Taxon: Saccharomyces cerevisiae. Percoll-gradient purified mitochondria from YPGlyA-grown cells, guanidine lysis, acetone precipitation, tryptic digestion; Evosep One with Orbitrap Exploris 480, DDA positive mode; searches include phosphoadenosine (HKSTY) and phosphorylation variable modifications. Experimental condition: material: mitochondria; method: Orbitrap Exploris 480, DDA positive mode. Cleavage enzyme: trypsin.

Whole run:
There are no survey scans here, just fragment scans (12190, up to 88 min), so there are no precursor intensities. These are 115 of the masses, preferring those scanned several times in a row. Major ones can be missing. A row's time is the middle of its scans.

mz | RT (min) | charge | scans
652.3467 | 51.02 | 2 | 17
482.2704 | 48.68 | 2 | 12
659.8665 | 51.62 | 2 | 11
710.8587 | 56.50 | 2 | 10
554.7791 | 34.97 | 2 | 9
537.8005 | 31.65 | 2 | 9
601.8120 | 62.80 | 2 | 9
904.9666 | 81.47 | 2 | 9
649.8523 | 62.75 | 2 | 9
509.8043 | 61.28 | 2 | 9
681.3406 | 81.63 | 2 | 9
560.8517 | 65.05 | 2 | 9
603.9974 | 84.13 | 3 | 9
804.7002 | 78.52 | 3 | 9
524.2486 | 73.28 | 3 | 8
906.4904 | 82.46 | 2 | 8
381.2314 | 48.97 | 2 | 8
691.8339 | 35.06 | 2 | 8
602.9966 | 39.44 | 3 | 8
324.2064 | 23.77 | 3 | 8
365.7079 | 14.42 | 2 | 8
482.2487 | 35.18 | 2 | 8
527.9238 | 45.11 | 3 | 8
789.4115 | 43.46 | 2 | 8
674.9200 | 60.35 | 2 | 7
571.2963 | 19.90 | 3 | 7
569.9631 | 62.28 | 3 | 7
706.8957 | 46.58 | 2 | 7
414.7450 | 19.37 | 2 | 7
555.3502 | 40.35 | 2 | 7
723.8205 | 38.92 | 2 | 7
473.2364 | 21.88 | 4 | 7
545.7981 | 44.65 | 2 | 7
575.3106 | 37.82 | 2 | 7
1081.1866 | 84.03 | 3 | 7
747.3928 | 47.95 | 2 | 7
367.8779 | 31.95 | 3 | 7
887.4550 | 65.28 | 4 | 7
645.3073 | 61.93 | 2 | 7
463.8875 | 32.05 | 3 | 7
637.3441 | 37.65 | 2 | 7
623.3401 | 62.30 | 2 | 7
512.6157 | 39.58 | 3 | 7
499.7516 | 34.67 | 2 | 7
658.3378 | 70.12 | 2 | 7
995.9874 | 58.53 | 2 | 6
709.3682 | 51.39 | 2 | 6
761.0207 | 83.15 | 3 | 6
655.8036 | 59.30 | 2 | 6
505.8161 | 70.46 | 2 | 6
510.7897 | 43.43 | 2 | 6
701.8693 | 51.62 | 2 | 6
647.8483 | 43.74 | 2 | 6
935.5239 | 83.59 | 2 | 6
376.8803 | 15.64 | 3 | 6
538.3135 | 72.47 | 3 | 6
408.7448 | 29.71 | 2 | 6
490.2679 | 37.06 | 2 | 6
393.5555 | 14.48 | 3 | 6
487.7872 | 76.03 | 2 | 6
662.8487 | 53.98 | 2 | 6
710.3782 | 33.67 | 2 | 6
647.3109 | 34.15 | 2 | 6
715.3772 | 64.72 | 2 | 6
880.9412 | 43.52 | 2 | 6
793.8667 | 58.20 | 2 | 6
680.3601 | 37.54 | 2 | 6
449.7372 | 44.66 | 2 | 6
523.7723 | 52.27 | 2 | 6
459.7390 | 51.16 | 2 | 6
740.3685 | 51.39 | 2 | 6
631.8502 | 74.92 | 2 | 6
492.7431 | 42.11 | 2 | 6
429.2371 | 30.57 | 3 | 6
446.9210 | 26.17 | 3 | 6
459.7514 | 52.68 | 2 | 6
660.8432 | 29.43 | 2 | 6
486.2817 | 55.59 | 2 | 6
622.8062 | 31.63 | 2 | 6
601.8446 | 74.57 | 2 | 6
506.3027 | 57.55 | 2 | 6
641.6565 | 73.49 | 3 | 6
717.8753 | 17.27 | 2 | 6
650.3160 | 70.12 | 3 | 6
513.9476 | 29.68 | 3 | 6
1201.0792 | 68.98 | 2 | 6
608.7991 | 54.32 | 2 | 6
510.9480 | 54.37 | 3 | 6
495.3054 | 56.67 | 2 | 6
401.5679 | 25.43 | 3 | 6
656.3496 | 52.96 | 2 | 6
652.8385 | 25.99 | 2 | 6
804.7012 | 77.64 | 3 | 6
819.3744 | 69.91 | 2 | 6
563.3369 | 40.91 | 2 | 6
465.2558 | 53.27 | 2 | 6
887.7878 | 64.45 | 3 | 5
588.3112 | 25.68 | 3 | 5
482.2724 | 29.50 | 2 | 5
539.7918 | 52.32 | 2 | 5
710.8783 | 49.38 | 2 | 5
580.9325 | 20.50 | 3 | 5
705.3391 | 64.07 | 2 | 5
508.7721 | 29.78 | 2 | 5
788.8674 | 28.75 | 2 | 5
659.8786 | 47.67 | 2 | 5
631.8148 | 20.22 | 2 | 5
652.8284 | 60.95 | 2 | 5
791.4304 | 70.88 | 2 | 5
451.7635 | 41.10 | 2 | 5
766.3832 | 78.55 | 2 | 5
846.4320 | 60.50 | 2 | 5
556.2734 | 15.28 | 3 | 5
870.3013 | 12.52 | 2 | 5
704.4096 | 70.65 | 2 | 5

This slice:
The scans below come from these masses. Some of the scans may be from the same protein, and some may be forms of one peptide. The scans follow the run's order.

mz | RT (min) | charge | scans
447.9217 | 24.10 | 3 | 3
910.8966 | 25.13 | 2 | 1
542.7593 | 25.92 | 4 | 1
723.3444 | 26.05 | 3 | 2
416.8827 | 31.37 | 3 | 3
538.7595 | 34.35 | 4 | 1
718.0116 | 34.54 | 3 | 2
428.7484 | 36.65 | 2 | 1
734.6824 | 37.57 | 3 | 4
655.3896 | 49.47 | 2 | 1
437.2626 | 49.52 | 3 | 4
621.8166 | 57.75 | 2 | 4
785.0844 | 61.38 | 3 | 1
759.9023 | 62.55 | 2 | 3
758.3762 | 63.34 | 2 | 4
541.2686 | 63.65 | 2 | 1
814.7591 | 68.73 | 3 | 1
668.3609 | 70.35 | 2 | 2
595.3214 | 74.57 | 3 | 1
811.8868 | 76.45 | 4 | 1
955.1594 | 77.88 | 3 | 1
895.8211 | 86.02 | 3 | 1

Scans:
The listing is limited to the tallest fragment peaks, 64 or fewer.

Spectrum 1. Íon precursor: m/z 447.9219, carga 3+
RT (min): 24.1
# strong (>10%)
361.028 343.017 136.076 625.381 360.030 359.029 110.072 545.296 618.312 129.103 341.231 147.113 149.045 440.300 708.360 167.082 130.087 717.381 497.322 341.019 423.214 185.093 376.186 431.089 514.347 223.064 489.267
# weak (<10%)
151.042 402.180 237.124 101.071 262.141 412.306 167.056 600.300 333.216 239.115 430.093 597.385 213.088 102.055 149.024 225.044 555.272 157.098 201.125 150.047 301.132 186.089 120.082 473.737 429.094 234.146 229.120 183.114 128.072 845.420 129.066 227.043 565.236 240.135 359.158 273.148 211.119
Fragment ions: y1 +K (147.113), y2 +D (262.141), y3 +N (376.186), y4 +I (489.267), y5 +E (618.312), y6 +V (717.381), b3 +RAL (341.231), b4 +V (440.300), b5 +G (497.322), b6 +Q (625.381), y1-H2O (129.103), y1-NH3 (130.087), y3-NH3 (359.158), y5-H2O (600.300), b2-NH3 (211.119), a4 (412.306), a6 (597.385), immonium Q (101.071), immonium E (102.055)
Possible identities: {"RALVGQVEINDK": "99%"}

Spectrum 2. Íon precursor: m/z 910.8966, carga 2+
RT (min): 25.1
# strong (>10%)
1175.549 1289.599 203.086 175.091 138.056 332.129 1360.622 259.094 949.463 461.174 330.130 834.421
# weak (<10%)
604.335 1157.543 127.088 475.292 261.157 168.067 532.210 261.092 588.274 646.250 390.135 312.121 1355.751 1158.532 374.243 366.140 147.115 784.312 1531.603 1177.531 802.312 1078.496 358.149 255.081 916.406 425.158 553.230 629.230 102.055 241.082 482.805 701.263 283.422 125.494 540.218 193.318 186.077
Fragment ions: y1 +K (147.115), y2 +N (261.157), y3 +L (374.243), y4 +T (475.292), y5 +E (604.335), y7 +TE (834.421), y8 +D (949.463), y9 +E (1078.496), y10 +P (1175.549), y10++ (588.274), y11 +N (1289.599), y12 +A (1360.622), b2 +AM (203.086), b3 +E (332.129), b4 +E (461.174), b5 +A (532.210), b6 +N (646.250), y10-H2O (1157.543), y10-NH3 (1158.532), b6-NH3 (629.230), a2 (175.091), int EE-H2O (241.082), int EE (259.094), int ME (261.092), int EEA-H2O (312.121), int EEA (330.130), int MEE (390.135), int PEDTEE (701.263), immonium E (102.055)
Possible identities: {"AMEEANPEDTEETLNK": "99%"}

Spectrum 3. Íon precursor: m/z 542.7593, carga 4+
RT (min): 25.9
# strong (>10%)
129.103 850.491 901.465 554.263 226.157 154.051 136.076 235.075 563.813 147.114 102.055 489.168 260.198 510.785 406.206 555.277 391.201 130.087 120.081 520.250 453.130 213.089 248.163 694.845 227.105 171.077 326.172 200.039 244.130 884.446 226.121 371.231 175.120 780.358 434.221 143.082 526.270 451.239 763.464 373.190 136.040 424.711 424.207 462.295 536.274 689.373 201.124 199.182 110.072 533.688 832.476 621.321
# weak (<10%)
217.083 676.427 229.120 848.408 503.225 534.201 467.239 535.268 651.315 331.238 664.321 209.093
Fragment ions: y1 +K (147.114), y2 +I (260.198), y6 (689.373), y8 +PD (901.465), y8++ (451.239), y10++ +PK (563.813), y11++ +D (621.321), y12++ +M(+15.99) (694.845), b2 +DK (244.130), b3 +F (391.201), b4 +Y (554.263), b5 +P (651.315), b6 +E (780.358), y1-H2O (129.103), y1-NH3 (130.087), y3-H2O (371.231), y8-NH3 (884.446), b2-H2O (226.121), b2-NH3 (227.105), b3-H2O (373.190), a4 (526.270), int PEM(+15.99)D (489.168), immonium E (102.055), immonium F (120.081), immonium Y (136.076)
Possible identities: {"DKFYPEM(+15.99)DPKPDSNVEIK": "99%"}

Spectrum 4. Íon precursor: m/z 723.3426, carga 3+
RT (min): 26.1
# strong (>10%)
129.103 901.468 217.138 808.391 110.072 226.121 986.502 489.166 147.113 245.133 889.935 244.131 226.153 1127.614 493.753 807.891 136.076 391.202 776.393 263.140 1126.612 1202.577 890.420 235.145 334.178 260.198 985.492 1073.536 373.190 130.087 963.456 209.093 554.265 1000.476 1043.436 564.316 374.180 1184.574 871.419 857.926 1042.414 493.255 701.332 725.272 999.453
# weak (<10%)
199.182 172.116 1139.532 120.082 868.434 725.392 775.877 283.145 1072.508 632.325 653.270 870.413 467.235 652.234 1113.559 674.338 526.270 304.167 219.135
Same neutral mass as scan 3, at another charge and at about the same time. Recurring here: that scan's b2, b3, b4, y1, y2 and y8.
Fragment ions: y1 +K (147.113), y2 +I (260.198), y8 (901.468), y10 +PK (1126.612), y14++ (807.891), b2 +DK (244.131), b3 +F (391.202), b4 +Y (554.265), b8 (1042.414), y1-H2O (129.103), y1-NH3 (130.087), b2-H2O (226.121), b3-H2O (373.190), a4 (526.270), int PEM(+15.99)D (489.166), immonium F (120.082), immonium Y (136.076), y14++ isotope (808.391), y10 isotope (1127.614)
Possible identities: {"DKFYPEM(+15.99)DPKPDSNVEIK": "90%"}

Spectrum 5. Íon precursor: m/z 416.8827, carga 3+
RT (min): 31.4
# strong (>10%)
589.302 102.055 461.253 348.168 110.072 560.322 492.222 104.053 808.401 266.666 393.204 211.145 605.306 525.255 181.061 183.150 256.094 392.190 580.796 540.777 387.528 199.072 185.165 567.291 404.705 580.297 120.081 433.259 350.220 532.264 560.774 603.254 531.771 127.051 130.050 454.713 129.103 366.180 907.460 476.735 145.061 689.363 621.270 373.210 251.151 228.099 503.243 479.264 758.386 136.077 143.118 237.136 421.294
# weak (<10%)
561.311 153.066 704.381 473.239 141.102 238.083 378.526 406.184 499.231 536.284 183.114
Fragment ions: y3 +YYK (473.239), y6 +PTH (808.401), y6++ (404.705), y7 +V (907.460), y1-H2O (129.103), immonium M (104.053), immonium H (110.072), immonium Y (136.077)
Possible identities: {"MPLVPTHYYK": "90%"}

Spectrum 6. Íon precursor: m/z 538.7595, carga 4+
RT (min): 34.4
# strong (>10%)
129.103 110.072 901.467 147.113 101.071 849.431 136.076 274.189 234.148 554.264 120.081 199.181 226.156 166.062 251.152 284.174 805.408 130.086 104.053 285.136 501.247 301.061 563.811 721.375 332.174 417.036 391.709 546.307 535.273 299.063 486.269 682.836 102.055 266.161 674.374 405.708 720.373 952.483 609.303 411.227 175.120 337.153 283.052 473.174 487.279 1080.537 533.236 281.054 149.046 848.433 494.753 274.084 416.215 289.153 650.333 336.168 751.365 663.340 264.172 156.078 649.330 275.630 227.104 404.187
Relative to scan 4, the neutral mass is about 16.00 Da lighter. Recurring here: that scan's b4, y1 and y8.
Fragment ions: y1 +K (147.113), y8 (901.467), y10++ +PK (563.811), y13++ +EMD (751.365), y13+++ (501.247), b4 (554.264), y1-H2O (129.103), y1-NH3 (130.086), b2-NH3 (227.104), int PEMD (473.174), immonium E (102.055), immonium M (104.053), immonium F (120.081), immonium Y (136.076)
Possible identities: {"DKFYPEMDPKPDSNVEIK": "90%"}

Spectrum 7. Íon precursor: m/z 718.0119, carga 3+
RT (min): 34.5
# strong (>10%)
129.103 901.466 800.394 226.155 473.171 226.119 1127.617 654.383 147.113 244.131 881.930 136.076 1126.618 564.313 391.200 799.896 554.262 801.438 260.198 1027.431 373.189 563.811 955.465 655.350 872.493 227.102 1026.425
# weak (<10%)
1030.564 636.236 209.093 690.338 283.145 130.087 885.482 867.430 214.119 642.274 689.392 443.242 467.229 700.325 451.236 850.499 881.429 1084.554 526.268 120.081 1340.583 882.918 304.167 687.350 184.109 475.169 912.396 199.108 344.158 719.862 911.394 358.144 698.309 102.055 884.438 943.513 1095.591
Same neutral mass as scan 6, at another charge and at about the same time. The peaks in common include that scan's b4, y1, y8 and y10++.
Fragment ions: y1 +K (147.113), y2 +I (260.198), y6 (689.392), y8 +PD (901.466), y8++ (451.236), y10 +PK (1126.618), y10++ (563.811), y14++ (799.896), y15++ +Y (881.429), b2 +DK (244.131), b3 +F (391.200), b4 +Y (554.262), b7 +PEM (911.394), b8 +D (1026.425), y1-H2O (129.103), y1-NH3 (130.087), y8-NH3 (884.438), b2-H2O (226.119), b2-NH3 (227.102), b3-H2O (373.189), a4 (526.268), int PEM (358.144), int PEMD (473.171), int PDSNVE (642.274), immonium E (102.055), immonium F (120.081), immonium Y (136.076), y10++ isotope (564.313), b7 isotope (912.396), b8 isotope (1027.431), y10 isotope (1127.617)
Possible identities: {"DKFYPEMDPKPDSNVEIK": "99%"}

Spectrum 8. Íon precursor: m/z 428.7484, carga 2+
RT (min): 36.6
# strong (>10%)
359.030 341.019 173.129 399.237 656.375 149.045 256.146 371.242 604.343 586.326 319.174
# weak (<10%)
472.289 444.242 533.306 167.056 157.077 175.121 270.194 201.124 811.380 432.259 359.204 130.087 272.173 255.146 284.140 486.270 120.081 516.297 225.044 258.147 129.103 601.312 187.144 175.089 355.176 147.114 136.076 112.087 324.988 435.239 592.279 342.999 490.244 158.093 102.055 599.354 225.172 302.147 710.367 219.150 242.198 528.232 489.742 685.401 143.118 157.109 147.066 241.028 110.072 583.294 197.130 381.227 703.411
Fragment ions: y1 +R (175.121), y2 +P (272.173), y3 +V (371.242), y4 +D (486.270), y5 +L (599.354), y6 +G (656.375), b2 +SL (201.124), b3 +G (258.147), y1-H2O (157.109), y1-NH3 (158.093), y2-NH3 (255.146), a2 (173.129), immonium R-NH3 (112.087)
Possible identities: {"SLGLDVPR": "99%"}

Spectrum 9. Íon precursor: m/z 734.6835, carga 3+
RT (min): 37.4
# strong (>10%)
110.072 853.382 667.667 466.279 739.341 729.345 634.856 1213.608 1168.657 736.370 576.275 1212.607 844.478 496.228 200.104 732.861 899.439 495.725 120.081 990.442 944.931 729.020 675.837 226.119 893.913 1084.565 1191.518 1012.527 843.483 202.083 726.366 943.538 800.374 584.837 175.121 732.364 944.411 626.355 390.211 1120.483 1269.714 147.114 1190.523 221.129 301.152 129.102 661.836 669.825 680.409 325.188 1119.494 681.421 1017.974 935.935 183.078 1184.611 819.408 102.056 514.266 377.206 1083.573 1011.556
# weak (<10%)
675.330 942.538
Fragment ions: y1 +R (175.121), y4 +GSA (390.211), y6 +GE (576.275), y7 +Y (739.341), y8 +N (853.382), y9 +H (990.442), y9++ (495.725), y10 +E (1119.494), y11 +A (1190.523), b7 (800.374), b8 +V (899.439), b9 +I (1012.527), b10 +A (1083.573), b11 +E (1212.607), b12++ +H (675.330), b13++ +N (732.364), a11 (1184.611), p-NH3+++ (729.020), immonium E (102.056), immonium H (110.072), y9++ isotope (496.228), y11 isotope (1191.518), b11 isotope (1213.608)
Possible identities: {"SDGRPWTVIAEHNYGEGSAR": "99%"}

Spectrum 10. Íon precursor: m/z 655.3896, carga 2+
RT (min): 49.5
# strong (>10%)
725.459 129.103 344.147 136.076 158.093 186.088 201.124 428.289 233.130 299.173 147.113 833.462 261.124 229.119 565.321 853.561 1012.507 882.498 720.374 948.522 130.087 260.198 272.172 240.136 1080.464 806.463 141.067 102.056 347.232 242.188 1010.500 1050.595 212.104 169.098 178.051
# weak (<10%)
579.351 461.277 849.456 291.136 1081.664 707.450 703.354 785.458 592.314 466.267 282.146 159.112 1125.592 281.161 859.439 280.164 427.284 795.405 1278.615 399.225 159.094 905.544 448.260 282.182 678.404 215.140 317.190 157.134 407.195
Fragment ions: y1 +K (147.113), y2 +I (260.198), y4 +PA (428.289), y7 +PSL (725.459), y8 +K (853.561), y8++ (427.284), y10 +DL (1081.664), b2 +DL (229.119), b3 +D (344.147), b8 (882.498), b10 +PA (1050.595), y1-H2O (129.103), y1-NH3 (130.087), y2-H2O (242.188), y7-H2O (707.450), a2 (201.124), int LPA (282.182), int PSLPA (466.267), int PSLPAI (579.351)
Possible identities: {"DLDLKPSLPAIK": "99%"}

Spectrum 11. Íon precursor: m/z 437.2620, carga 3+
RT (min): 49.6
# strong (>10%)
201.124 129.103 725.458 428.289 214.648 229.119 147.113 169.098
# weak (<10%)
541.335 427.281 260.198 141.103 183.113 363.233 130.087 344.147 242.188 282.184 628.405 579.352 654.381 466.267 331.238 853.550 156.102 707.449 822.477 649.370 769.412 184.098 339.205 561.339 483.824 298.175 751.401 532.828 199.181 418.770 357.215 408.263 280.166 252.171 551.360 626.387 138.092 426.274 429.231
Same neutral mass as scan 10, in a different charge state and at about the same time. Recurring here: scan 10's b2, b3, y1, y2, y4, y7, y8 and y8++.
Fragment ions: y1 +K (147.113), y2 +I (260.198), y3 +A (331.238), y4 +P (428.289), y4++ (214.648), y6 +SL (628.405), y7 +P (725.458), y7++ (363.233), y8 +K (853.550), y8++ (427.281), y9++ +L (483.824), y10++ +D (541.335), b2 +DL (229.119), b3 +D (344.147), b7 (769.412), y1-H2O (129.103), y1-NH3 (130.087), y2-H2O (242.188), y7-H2O (707.449), y8-NH3++ (418.770), y10-NH3++ (532.828), b7-H2O (751.401), a2 (201.124), int PA-CO (141.103), int PA (169.098), int PSL-H2O (280.166), int LPA (282.184), int PSL (298.175), int DLK (357.215), int LKPS (426.274), int PSLPA (466.267), int PSLPAI (579.352)
Possible identities: {"DLDLKPSLPAIK": "99%"}

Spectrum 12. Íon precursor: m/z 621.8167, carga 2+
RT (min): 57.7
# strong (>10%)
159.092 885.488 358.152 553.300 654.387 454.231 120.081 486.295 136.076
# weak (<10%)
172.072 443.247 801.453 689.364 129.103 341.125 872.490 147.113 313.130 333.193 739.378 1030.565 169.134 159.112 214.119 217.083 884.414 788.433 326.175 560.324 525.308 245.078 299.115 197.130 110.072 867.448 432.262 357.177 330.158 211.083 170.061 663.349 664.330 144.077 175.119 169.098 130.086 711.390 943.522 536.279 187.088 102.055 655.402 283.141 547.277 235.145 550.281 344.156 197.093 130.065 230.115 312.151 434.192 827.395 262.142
Fragment ions: -
Possible identities: none found

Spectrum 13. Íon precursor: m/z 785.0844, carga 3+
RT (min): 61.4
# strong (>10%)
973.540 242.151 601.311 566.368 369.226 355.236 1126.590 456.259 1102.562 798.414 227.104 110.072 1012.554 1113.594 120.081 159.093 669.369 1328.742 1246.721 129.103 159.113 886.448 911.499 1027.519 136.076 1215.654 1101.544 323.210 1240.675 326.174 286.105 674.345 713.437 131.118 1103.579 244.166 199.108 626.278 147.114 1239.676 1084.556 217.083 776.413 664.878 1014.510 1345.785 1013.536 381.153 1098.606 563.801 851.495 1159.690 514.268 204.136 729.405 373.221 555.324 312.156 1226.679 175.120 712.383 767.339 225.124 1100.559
Fragment ions: y1 +K (147.114), y2 +G (204.136), y5 +PWN (601.311), y6 +K (729.405), y8 +PF (973.540), y9 +E (1102.562), y10 +L (1215.654), y11 +L (1328.742), y11++ (664.878), b3 +VDP (312.156), y1-H2O (129.103), y6-NH3 (712.383), y9-H2O (1084.556), y17-H2O++ (1012.554), b7-NH3 (767.339), int LQL (355.236), immonium F (120.081), immonium W (159.093)
Possible identities: {"VDPNSDRLQLLEPFKPWNGK": "90%"}

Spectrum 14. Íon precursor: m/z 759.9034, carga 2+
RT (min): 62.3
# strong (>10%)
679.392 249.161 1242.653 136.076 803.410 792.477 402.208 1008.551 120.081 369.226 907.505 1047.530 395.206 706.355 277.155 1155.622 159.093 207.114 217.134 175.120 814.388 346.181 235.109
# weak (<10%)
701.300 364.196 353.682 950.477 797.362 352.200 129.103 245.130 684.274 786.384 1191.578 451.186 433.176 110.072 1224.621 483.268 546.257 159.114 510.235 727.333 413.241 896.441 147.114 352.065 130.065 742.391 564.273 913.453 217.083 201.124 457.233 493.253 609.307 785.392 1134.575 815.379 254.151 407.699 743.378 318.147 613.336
Fragment ions: y1 +R (175.120), y3 +PP (369.226), y4 +N (483.268), y6 +PV (679.392), y7 +L (792.477), y8 +D (907.505), y9 +T (1008.551), y10 +F (1155.622), y11 +S (1242.653), b2 +YI (277.155), b6 (727.333), y3-NH3 (352.200), b3-H2O (346.181), a2 (249.161), int IS (201.124), int SF-CO (207.114), int TD (217.083), int SF (235.109), int SFTD (451.186), immonium F (120.081), immonium Y (136.076)
Possible identities: {"YISFTDLPVNPPR": "99%"}

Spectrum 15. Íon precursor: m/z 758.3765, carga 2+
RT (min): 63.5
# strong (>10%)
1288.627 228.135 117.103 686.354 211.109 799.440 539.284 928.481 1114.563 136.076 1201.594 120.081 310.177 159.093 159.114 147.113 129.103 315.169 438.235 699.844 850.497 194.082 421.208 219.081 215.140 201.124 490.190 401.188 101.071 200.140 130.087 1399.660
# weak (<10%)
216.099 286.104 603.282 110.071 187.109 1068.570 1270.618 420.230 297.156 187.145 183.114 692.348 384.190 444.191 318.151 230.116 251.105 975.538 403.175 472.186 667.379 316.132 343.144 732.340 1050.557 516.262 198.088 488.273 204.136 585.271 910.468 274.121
Fragment ions: y1 +K (147.113), y2 +Y (310.177), y3 +Q (438.235), y4 +T (539.284), y5 +F (686.354), y6 +L (799.440), y7 +E (928.481), y8 +W (1114.563), y9 +S (1201.594), y10 +S (1288.627), b2 +VQ (228.135), b3 +S (315.169), y1-H2O (129.103), y1-NH3 (130.087), y3-NH3 (421.208), y7-H2O (910.468), y10-H2O (1270.618), y11-NH3 (1399.660), y11-H2O++ (699.844), b2-NH3 (211.109), b3-H2O (297.156), b4-H2O (384.190), a2 (200.140), int QS-H2O (198.088), int QS (216.099), int TQ (230.116), int SW (274.121), int WE (316.132), immonium Q (101.071), immonium F (120.081), immonium Y (136.076), immonium W (159.093)
Possible identities: {"VQSSWELFTQYK": "99%"}

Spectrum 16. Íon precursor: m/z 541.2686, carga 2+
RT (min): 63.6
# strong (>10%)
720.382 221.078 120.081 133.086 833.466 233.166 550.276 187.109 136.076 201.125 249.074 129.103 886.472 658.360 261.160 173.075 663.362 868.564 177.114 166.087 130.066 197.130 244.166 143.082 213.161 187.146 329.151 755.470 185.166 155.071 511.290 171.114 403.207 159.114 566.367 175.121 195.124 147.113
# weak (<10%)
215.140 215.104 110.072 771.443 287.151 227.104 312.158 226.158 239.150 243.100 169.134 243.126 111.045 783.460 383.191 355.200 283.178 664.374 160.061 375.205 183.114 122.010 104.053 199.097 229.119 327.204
Fragment ions: y1 +R (175.121), y3 +NN (403.207), y4 +F (550.276), y5 +L (663.362), y6 +G (720.382), y7 +L (833.466), b2 +C(+45.99)V (249.074), a1 (122.010), a2 (221.078), int LFN (375.205), immonium F (120.081)
Possible identities: {"C(+45.99)VLGLFNNR": "99%"}

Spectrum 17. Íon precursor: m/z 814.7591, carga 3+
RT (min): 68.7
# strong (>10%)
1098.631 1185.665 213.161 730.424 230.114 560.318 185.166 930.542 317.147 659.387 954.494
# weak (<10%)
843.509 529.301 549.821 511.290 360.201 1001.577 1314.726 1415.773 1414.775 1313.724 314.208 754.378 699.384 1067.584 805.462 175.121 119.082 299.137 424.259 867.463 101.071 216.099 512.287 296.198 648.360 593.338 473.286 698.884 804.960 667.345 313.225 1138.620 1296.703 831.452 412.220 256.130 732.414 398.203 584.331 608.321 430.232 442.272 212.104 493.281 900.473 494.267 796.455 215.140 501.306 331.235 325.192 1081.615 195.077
Fragment ions: -
Possible identities: no reliable match

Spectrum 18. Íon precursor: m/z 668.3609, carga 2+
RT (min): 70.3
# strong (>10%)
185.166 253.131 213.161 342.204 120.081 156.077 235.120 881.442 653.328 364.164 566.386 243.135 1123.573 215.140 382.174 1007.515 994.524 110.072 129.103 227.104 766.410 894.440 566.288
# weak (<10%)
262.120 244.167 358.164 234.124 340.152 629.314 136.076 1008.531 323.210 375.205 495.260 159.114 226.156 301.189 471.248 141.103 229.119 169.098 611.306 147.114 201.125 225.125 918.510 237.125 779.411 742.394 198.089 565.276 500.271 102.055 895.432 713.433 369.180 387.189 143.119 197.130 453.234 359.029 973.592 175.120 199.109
Fragment ions: y1 +H (156.077), y2 +P (253.131), y3 +E (382.174), y4 +I (495.260), y6 +SA (653.328), y7 +L (766.410), y8 +D (881.442), y9 +I (994.524), y10 +E (1123.573), b2 +VI (213.161), b3 +E (342.204), y2-H2O (235.120), y3-H2O (364.164), a2 (185.166), int EP-CO (199.109), int LS (201.125), int IE-CO (215.140), int IE-H2O (225.125), int EP (227.104), int ID (229.119), int IE (243.135), int EID-H2O (340.152), int EID (358.164), int DLSA (387.189), int IEID (471.248), immonium E (102.055), immonium H (110.072)
Possible identities: {"VIEIDLSAIEPH": "99%"}

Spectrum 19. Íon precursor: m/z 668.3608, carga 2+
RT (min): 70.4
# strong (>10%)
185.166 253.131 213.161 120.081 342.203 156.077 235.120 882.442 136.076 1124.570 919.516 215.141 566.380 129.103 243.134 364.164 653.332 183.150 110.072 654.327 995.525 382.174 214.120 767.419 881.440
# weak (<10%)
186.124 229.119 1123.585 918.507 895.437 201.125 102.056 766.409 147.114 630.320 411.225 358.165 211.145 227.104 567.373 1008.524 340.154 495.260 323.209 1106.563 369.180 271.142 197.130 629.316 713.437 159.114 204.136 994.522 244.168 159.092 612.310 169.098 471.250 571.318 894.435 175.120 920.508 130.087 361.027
Same precursor as scan 18 and at about the same time. Shared peaks include scan 18's y1, y2, y3, y4, y6, y7, y8 and y9.
Fragment ions: y1 +H (156.077), y2 +P (253.131), y3 +E (382.174), y4 +I (495.260), y6 +SA (653.332), y7 +L (766.409), y8 +D (881.440), y9 +I (994.522), b2 +VI (213.161), b3 +E (342.203), y2-H2O (235.120), y3-H2O (364.164), a2 (185.166), int LS (201.125), int IE-CO (215.141), int EP (227.104), int ID (229.119), int IE (243.134), int EID-H2O (340.154), int EID (358.165), int AIEP (411.225), int IEID (471.250), immonium E (102.056), immonium H (110.072)
Possible identities: {"VIEIDLSAIEPH": "99%"}

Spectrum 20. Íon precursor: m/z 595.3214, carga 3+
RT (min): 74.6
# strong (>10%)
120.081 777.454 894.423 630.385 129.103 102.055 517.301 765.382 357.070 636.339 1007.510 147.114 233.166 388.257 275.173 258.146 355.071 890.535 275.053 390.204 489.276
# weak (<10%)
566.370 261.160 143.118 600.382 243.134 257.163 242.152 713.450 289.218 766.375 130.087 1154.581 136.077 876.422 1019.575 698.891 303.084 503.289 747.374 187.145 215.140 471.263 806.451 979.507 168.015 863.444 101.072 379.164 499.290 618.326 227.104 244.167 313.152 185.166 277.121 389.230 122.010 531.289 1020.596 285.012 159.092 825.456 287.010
Fragment ions: y1 +K (147.114), y2 +Q (275.173), y3 +I (388.257), y4 +E (517.301), y5 +L (630.385), y6 +F (777.454), y6++ (389.230), y7 +L (890.535), y8 +E (1019.575), b6 (636.339), b7 +E (765.382), b8 +E (894.423), b9 +L (1007.510), b10 +F (1154.581), y1-H2O (129.103), y1-NH3 (130.087), y2-H2O (257.163), y2-NH3 (258.146), y4-H2O (499.290), b5-H2O (471.263), b6-H2O (618.326), b7-H2O (747.374), b8-H2O (876.422), int EL-CO (215.140), int LF-CO (233.166), int IQ (242.152), int EL (243.134), int LF (261.160), int FE (277.121), int ELF (390.204), int ELFL (503.289), immonium Q (101.072), immonium E (102.055), immonium F (120.081)
Possible identities: {"KTATSFEELFLEIQK": "99%"}

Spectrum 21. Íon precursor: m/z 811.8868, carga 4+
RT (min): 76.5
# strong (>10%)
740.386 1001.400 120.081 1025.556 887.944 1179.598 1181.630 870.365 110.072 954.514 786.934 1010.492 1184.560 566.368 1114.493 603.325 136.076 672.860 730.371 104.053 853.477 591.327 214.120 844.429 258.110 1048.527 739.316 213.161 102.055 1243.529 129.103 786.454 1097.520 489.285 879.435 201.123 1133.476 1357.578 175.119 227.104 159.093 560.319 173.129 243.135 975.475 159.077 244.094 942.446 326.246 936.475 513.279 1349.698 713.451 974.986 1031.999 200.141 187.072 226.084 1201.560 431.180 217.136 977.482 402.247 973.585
Fragment ions: y1 +R (175.119), y3 +NL (402.247), y5 +SN (603.325), y6 +H (740.386), y7 +I (853.477), y8 +T (954.514), y9 +A (1025.556), y9++ (513.279), y11 +GV (1181.630), y11++ (591.327), y12++ +Y (672.860), y13++ +D (730.371), y15++ +DL (844.429), y16++ +S (887.944), b2 +DA (187.072), b3 +A (258.110), b7 (739.316), b8 +M (870.365), b9 +M (1001.400), b10 +I (1114.493), b11 +E (1243.529), b12 +N (1357.578), y16-NH3++ (879.435), a2 (159.077), int LS-CO (173.129), int LS (201.123), int EN-H2O (226.084), int IE (243.135), int EN (244.094), int SDLD (431.180), immonium E (102.055), immonium M (104.053), immonium H (110.072), immonium Y (136.076)
Possible identities: {"DAAMVHNMMIENLSDLDYGVATIHSNNLR": "99%"}

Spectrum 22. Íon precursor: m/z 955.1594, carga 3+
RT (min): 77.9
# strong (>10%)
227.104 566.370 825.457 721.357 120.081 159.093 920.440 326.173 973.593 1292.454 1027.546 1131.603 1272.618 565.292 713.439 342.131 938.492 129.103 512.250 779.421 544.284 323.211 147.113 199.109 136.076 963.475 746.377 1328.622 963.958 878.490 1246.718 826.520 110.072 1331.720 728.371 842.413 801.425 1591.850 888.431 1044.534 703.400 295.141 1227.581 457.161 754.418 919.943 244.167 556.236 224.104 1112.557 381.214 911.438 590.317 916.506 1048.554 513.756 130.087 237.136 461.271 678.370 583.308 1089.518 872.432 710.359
Fragment ions: y1 +K (147.113), y4 +SLN (461.271), y5 +E (590.317), y6 +I (703.400), y8 +NV (916.506), y10 +SQ (1131.603), y12 +SL (1331.720), y14 +PY (1591.850), b7 (842.413), b11 (1272.618), y1-H2O (129.103), y1-NH3 (130.087), y9-NH3 (1027.546), b9-H2O++ (513.756), immonium H (110.072), immonium Y (136.076)
Possible identities: {"HHLPEDITTIDPYSLSQNVIESLNK": "90%"}

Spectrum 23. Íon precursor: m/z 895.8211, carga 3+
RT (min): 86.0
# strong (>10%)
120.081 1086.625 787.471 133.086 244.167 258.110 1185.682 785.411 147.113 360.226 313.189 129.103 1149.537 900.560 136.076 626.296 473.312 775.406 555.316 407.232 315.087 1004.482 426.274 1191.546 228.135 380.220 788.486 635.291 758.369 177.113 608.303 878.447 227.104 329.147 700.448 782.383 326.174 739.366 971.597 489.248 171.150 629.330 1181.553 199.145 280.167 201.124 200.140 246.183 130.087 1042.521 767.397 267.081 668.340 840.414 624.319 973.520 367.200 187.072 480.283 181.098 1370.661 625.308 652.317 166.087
Fragment ions: y1 +K (147.113), y2 +V (246.183), y3 +N (360.226), y4 +L (473.312), y6 +NL (700.448), y7 +S (787.471), y8 +L (900.560), y9 +A (971.597), y10 +D (1086.625), y11 +V (1185.682), b2 +VV (199.145), b3 +N (313.189), b4 +I (426.274), b5 +E (555.316), b7 +GY (775.406), y1-H2O (129.103), y1-NH3 (130.087), b7-NH3 (758.369), b14-NH3 (1370.661), a2 (171.150), immonium Y (136.076)
Possible identities: {"VVNIEGYGNGPISSLVDALSNLLNVK": "99%"}

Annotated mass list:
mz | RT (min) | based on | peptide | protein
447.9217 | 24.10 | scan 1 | RALVGQVEINDK | LEU9
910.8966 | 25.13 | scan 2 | AMEEANPEDTEETLNK | FKS1
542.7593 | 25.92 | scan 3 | DKFYPEM(+15.99)DPKPDSNVEIK | ACO2
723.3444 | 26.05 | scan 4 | DKFYPEM(+15.99)DPKPDSNVEIK | ACO2
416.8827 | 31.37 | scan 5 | MPLVPTHYYK | GCV1
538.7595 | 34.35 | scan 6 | DKFYPEMDPKPDSNVEIK | ACO2
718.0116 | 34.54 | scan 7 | DKFYPEMDPKPDSNVEIK | ACO2
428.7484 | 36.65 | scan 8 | SLGLDVPR | LEU9
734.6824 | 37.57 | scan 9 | SDGRPWTVIAEHNYGEGSAR | ACO2
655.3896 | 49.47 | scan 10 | DLDLKPSLPAIK | MRX12
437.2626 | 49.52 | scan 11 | DLDLKPSLPAIK | MRX12
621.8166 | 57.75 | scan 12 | unlabelled | -
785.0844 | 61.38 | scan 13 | VDPNSDRLQLLEPFKPWNGK | ACO2
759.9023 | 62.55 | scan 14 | YISFTDLPVNPPR | YNR021W
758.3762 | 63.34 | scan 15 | VQSSWELFTQYK | MRX12
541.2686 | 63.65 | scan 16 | C(+45.99)VLGLFNNR | ATG22
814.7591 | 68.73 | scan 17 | unlabelled | -
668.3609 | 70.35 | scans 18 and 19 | VIEIDLSAIEPH | ACO2
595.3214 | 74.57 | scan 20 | KTATSFEELFLEIQK | MRX12
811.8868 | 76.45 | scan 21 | DAAMVHNMMIENLSDLDYGVATIHSNNLR | MRX12
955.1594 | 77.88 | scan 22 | HHLPEDITTIDPYSLSQNVIESLNK | MRX12
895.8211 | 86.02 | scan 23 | VVNIEGYGNGPISSLVDALSNLLNVK | LEU9

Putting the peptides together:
- Scans 1, 8 and 23: 3 peptides of 2-isopropylmalate synthase 2, mitochondrial (LEU9, Q12166). These scans cover residues 428-435 and 494-531 of its 604 residues.
- Scans 3, 4, 6, 7, 9, 13, 18 and 19: 4 peptides of Homocitrate dehydratase, mitochondrial (ACO2, P39533). These scans cover residues 337-348, 544-581 and 654-673 of its 789 residues.
- Scans 10, 11, 15, 20, 21 and 22: 5 peptides of MIOREX complex component 12 (MRX12, P47084). These scans cover residues 43-67, 74-114, 124-135 and 306-320 of its 519 residues.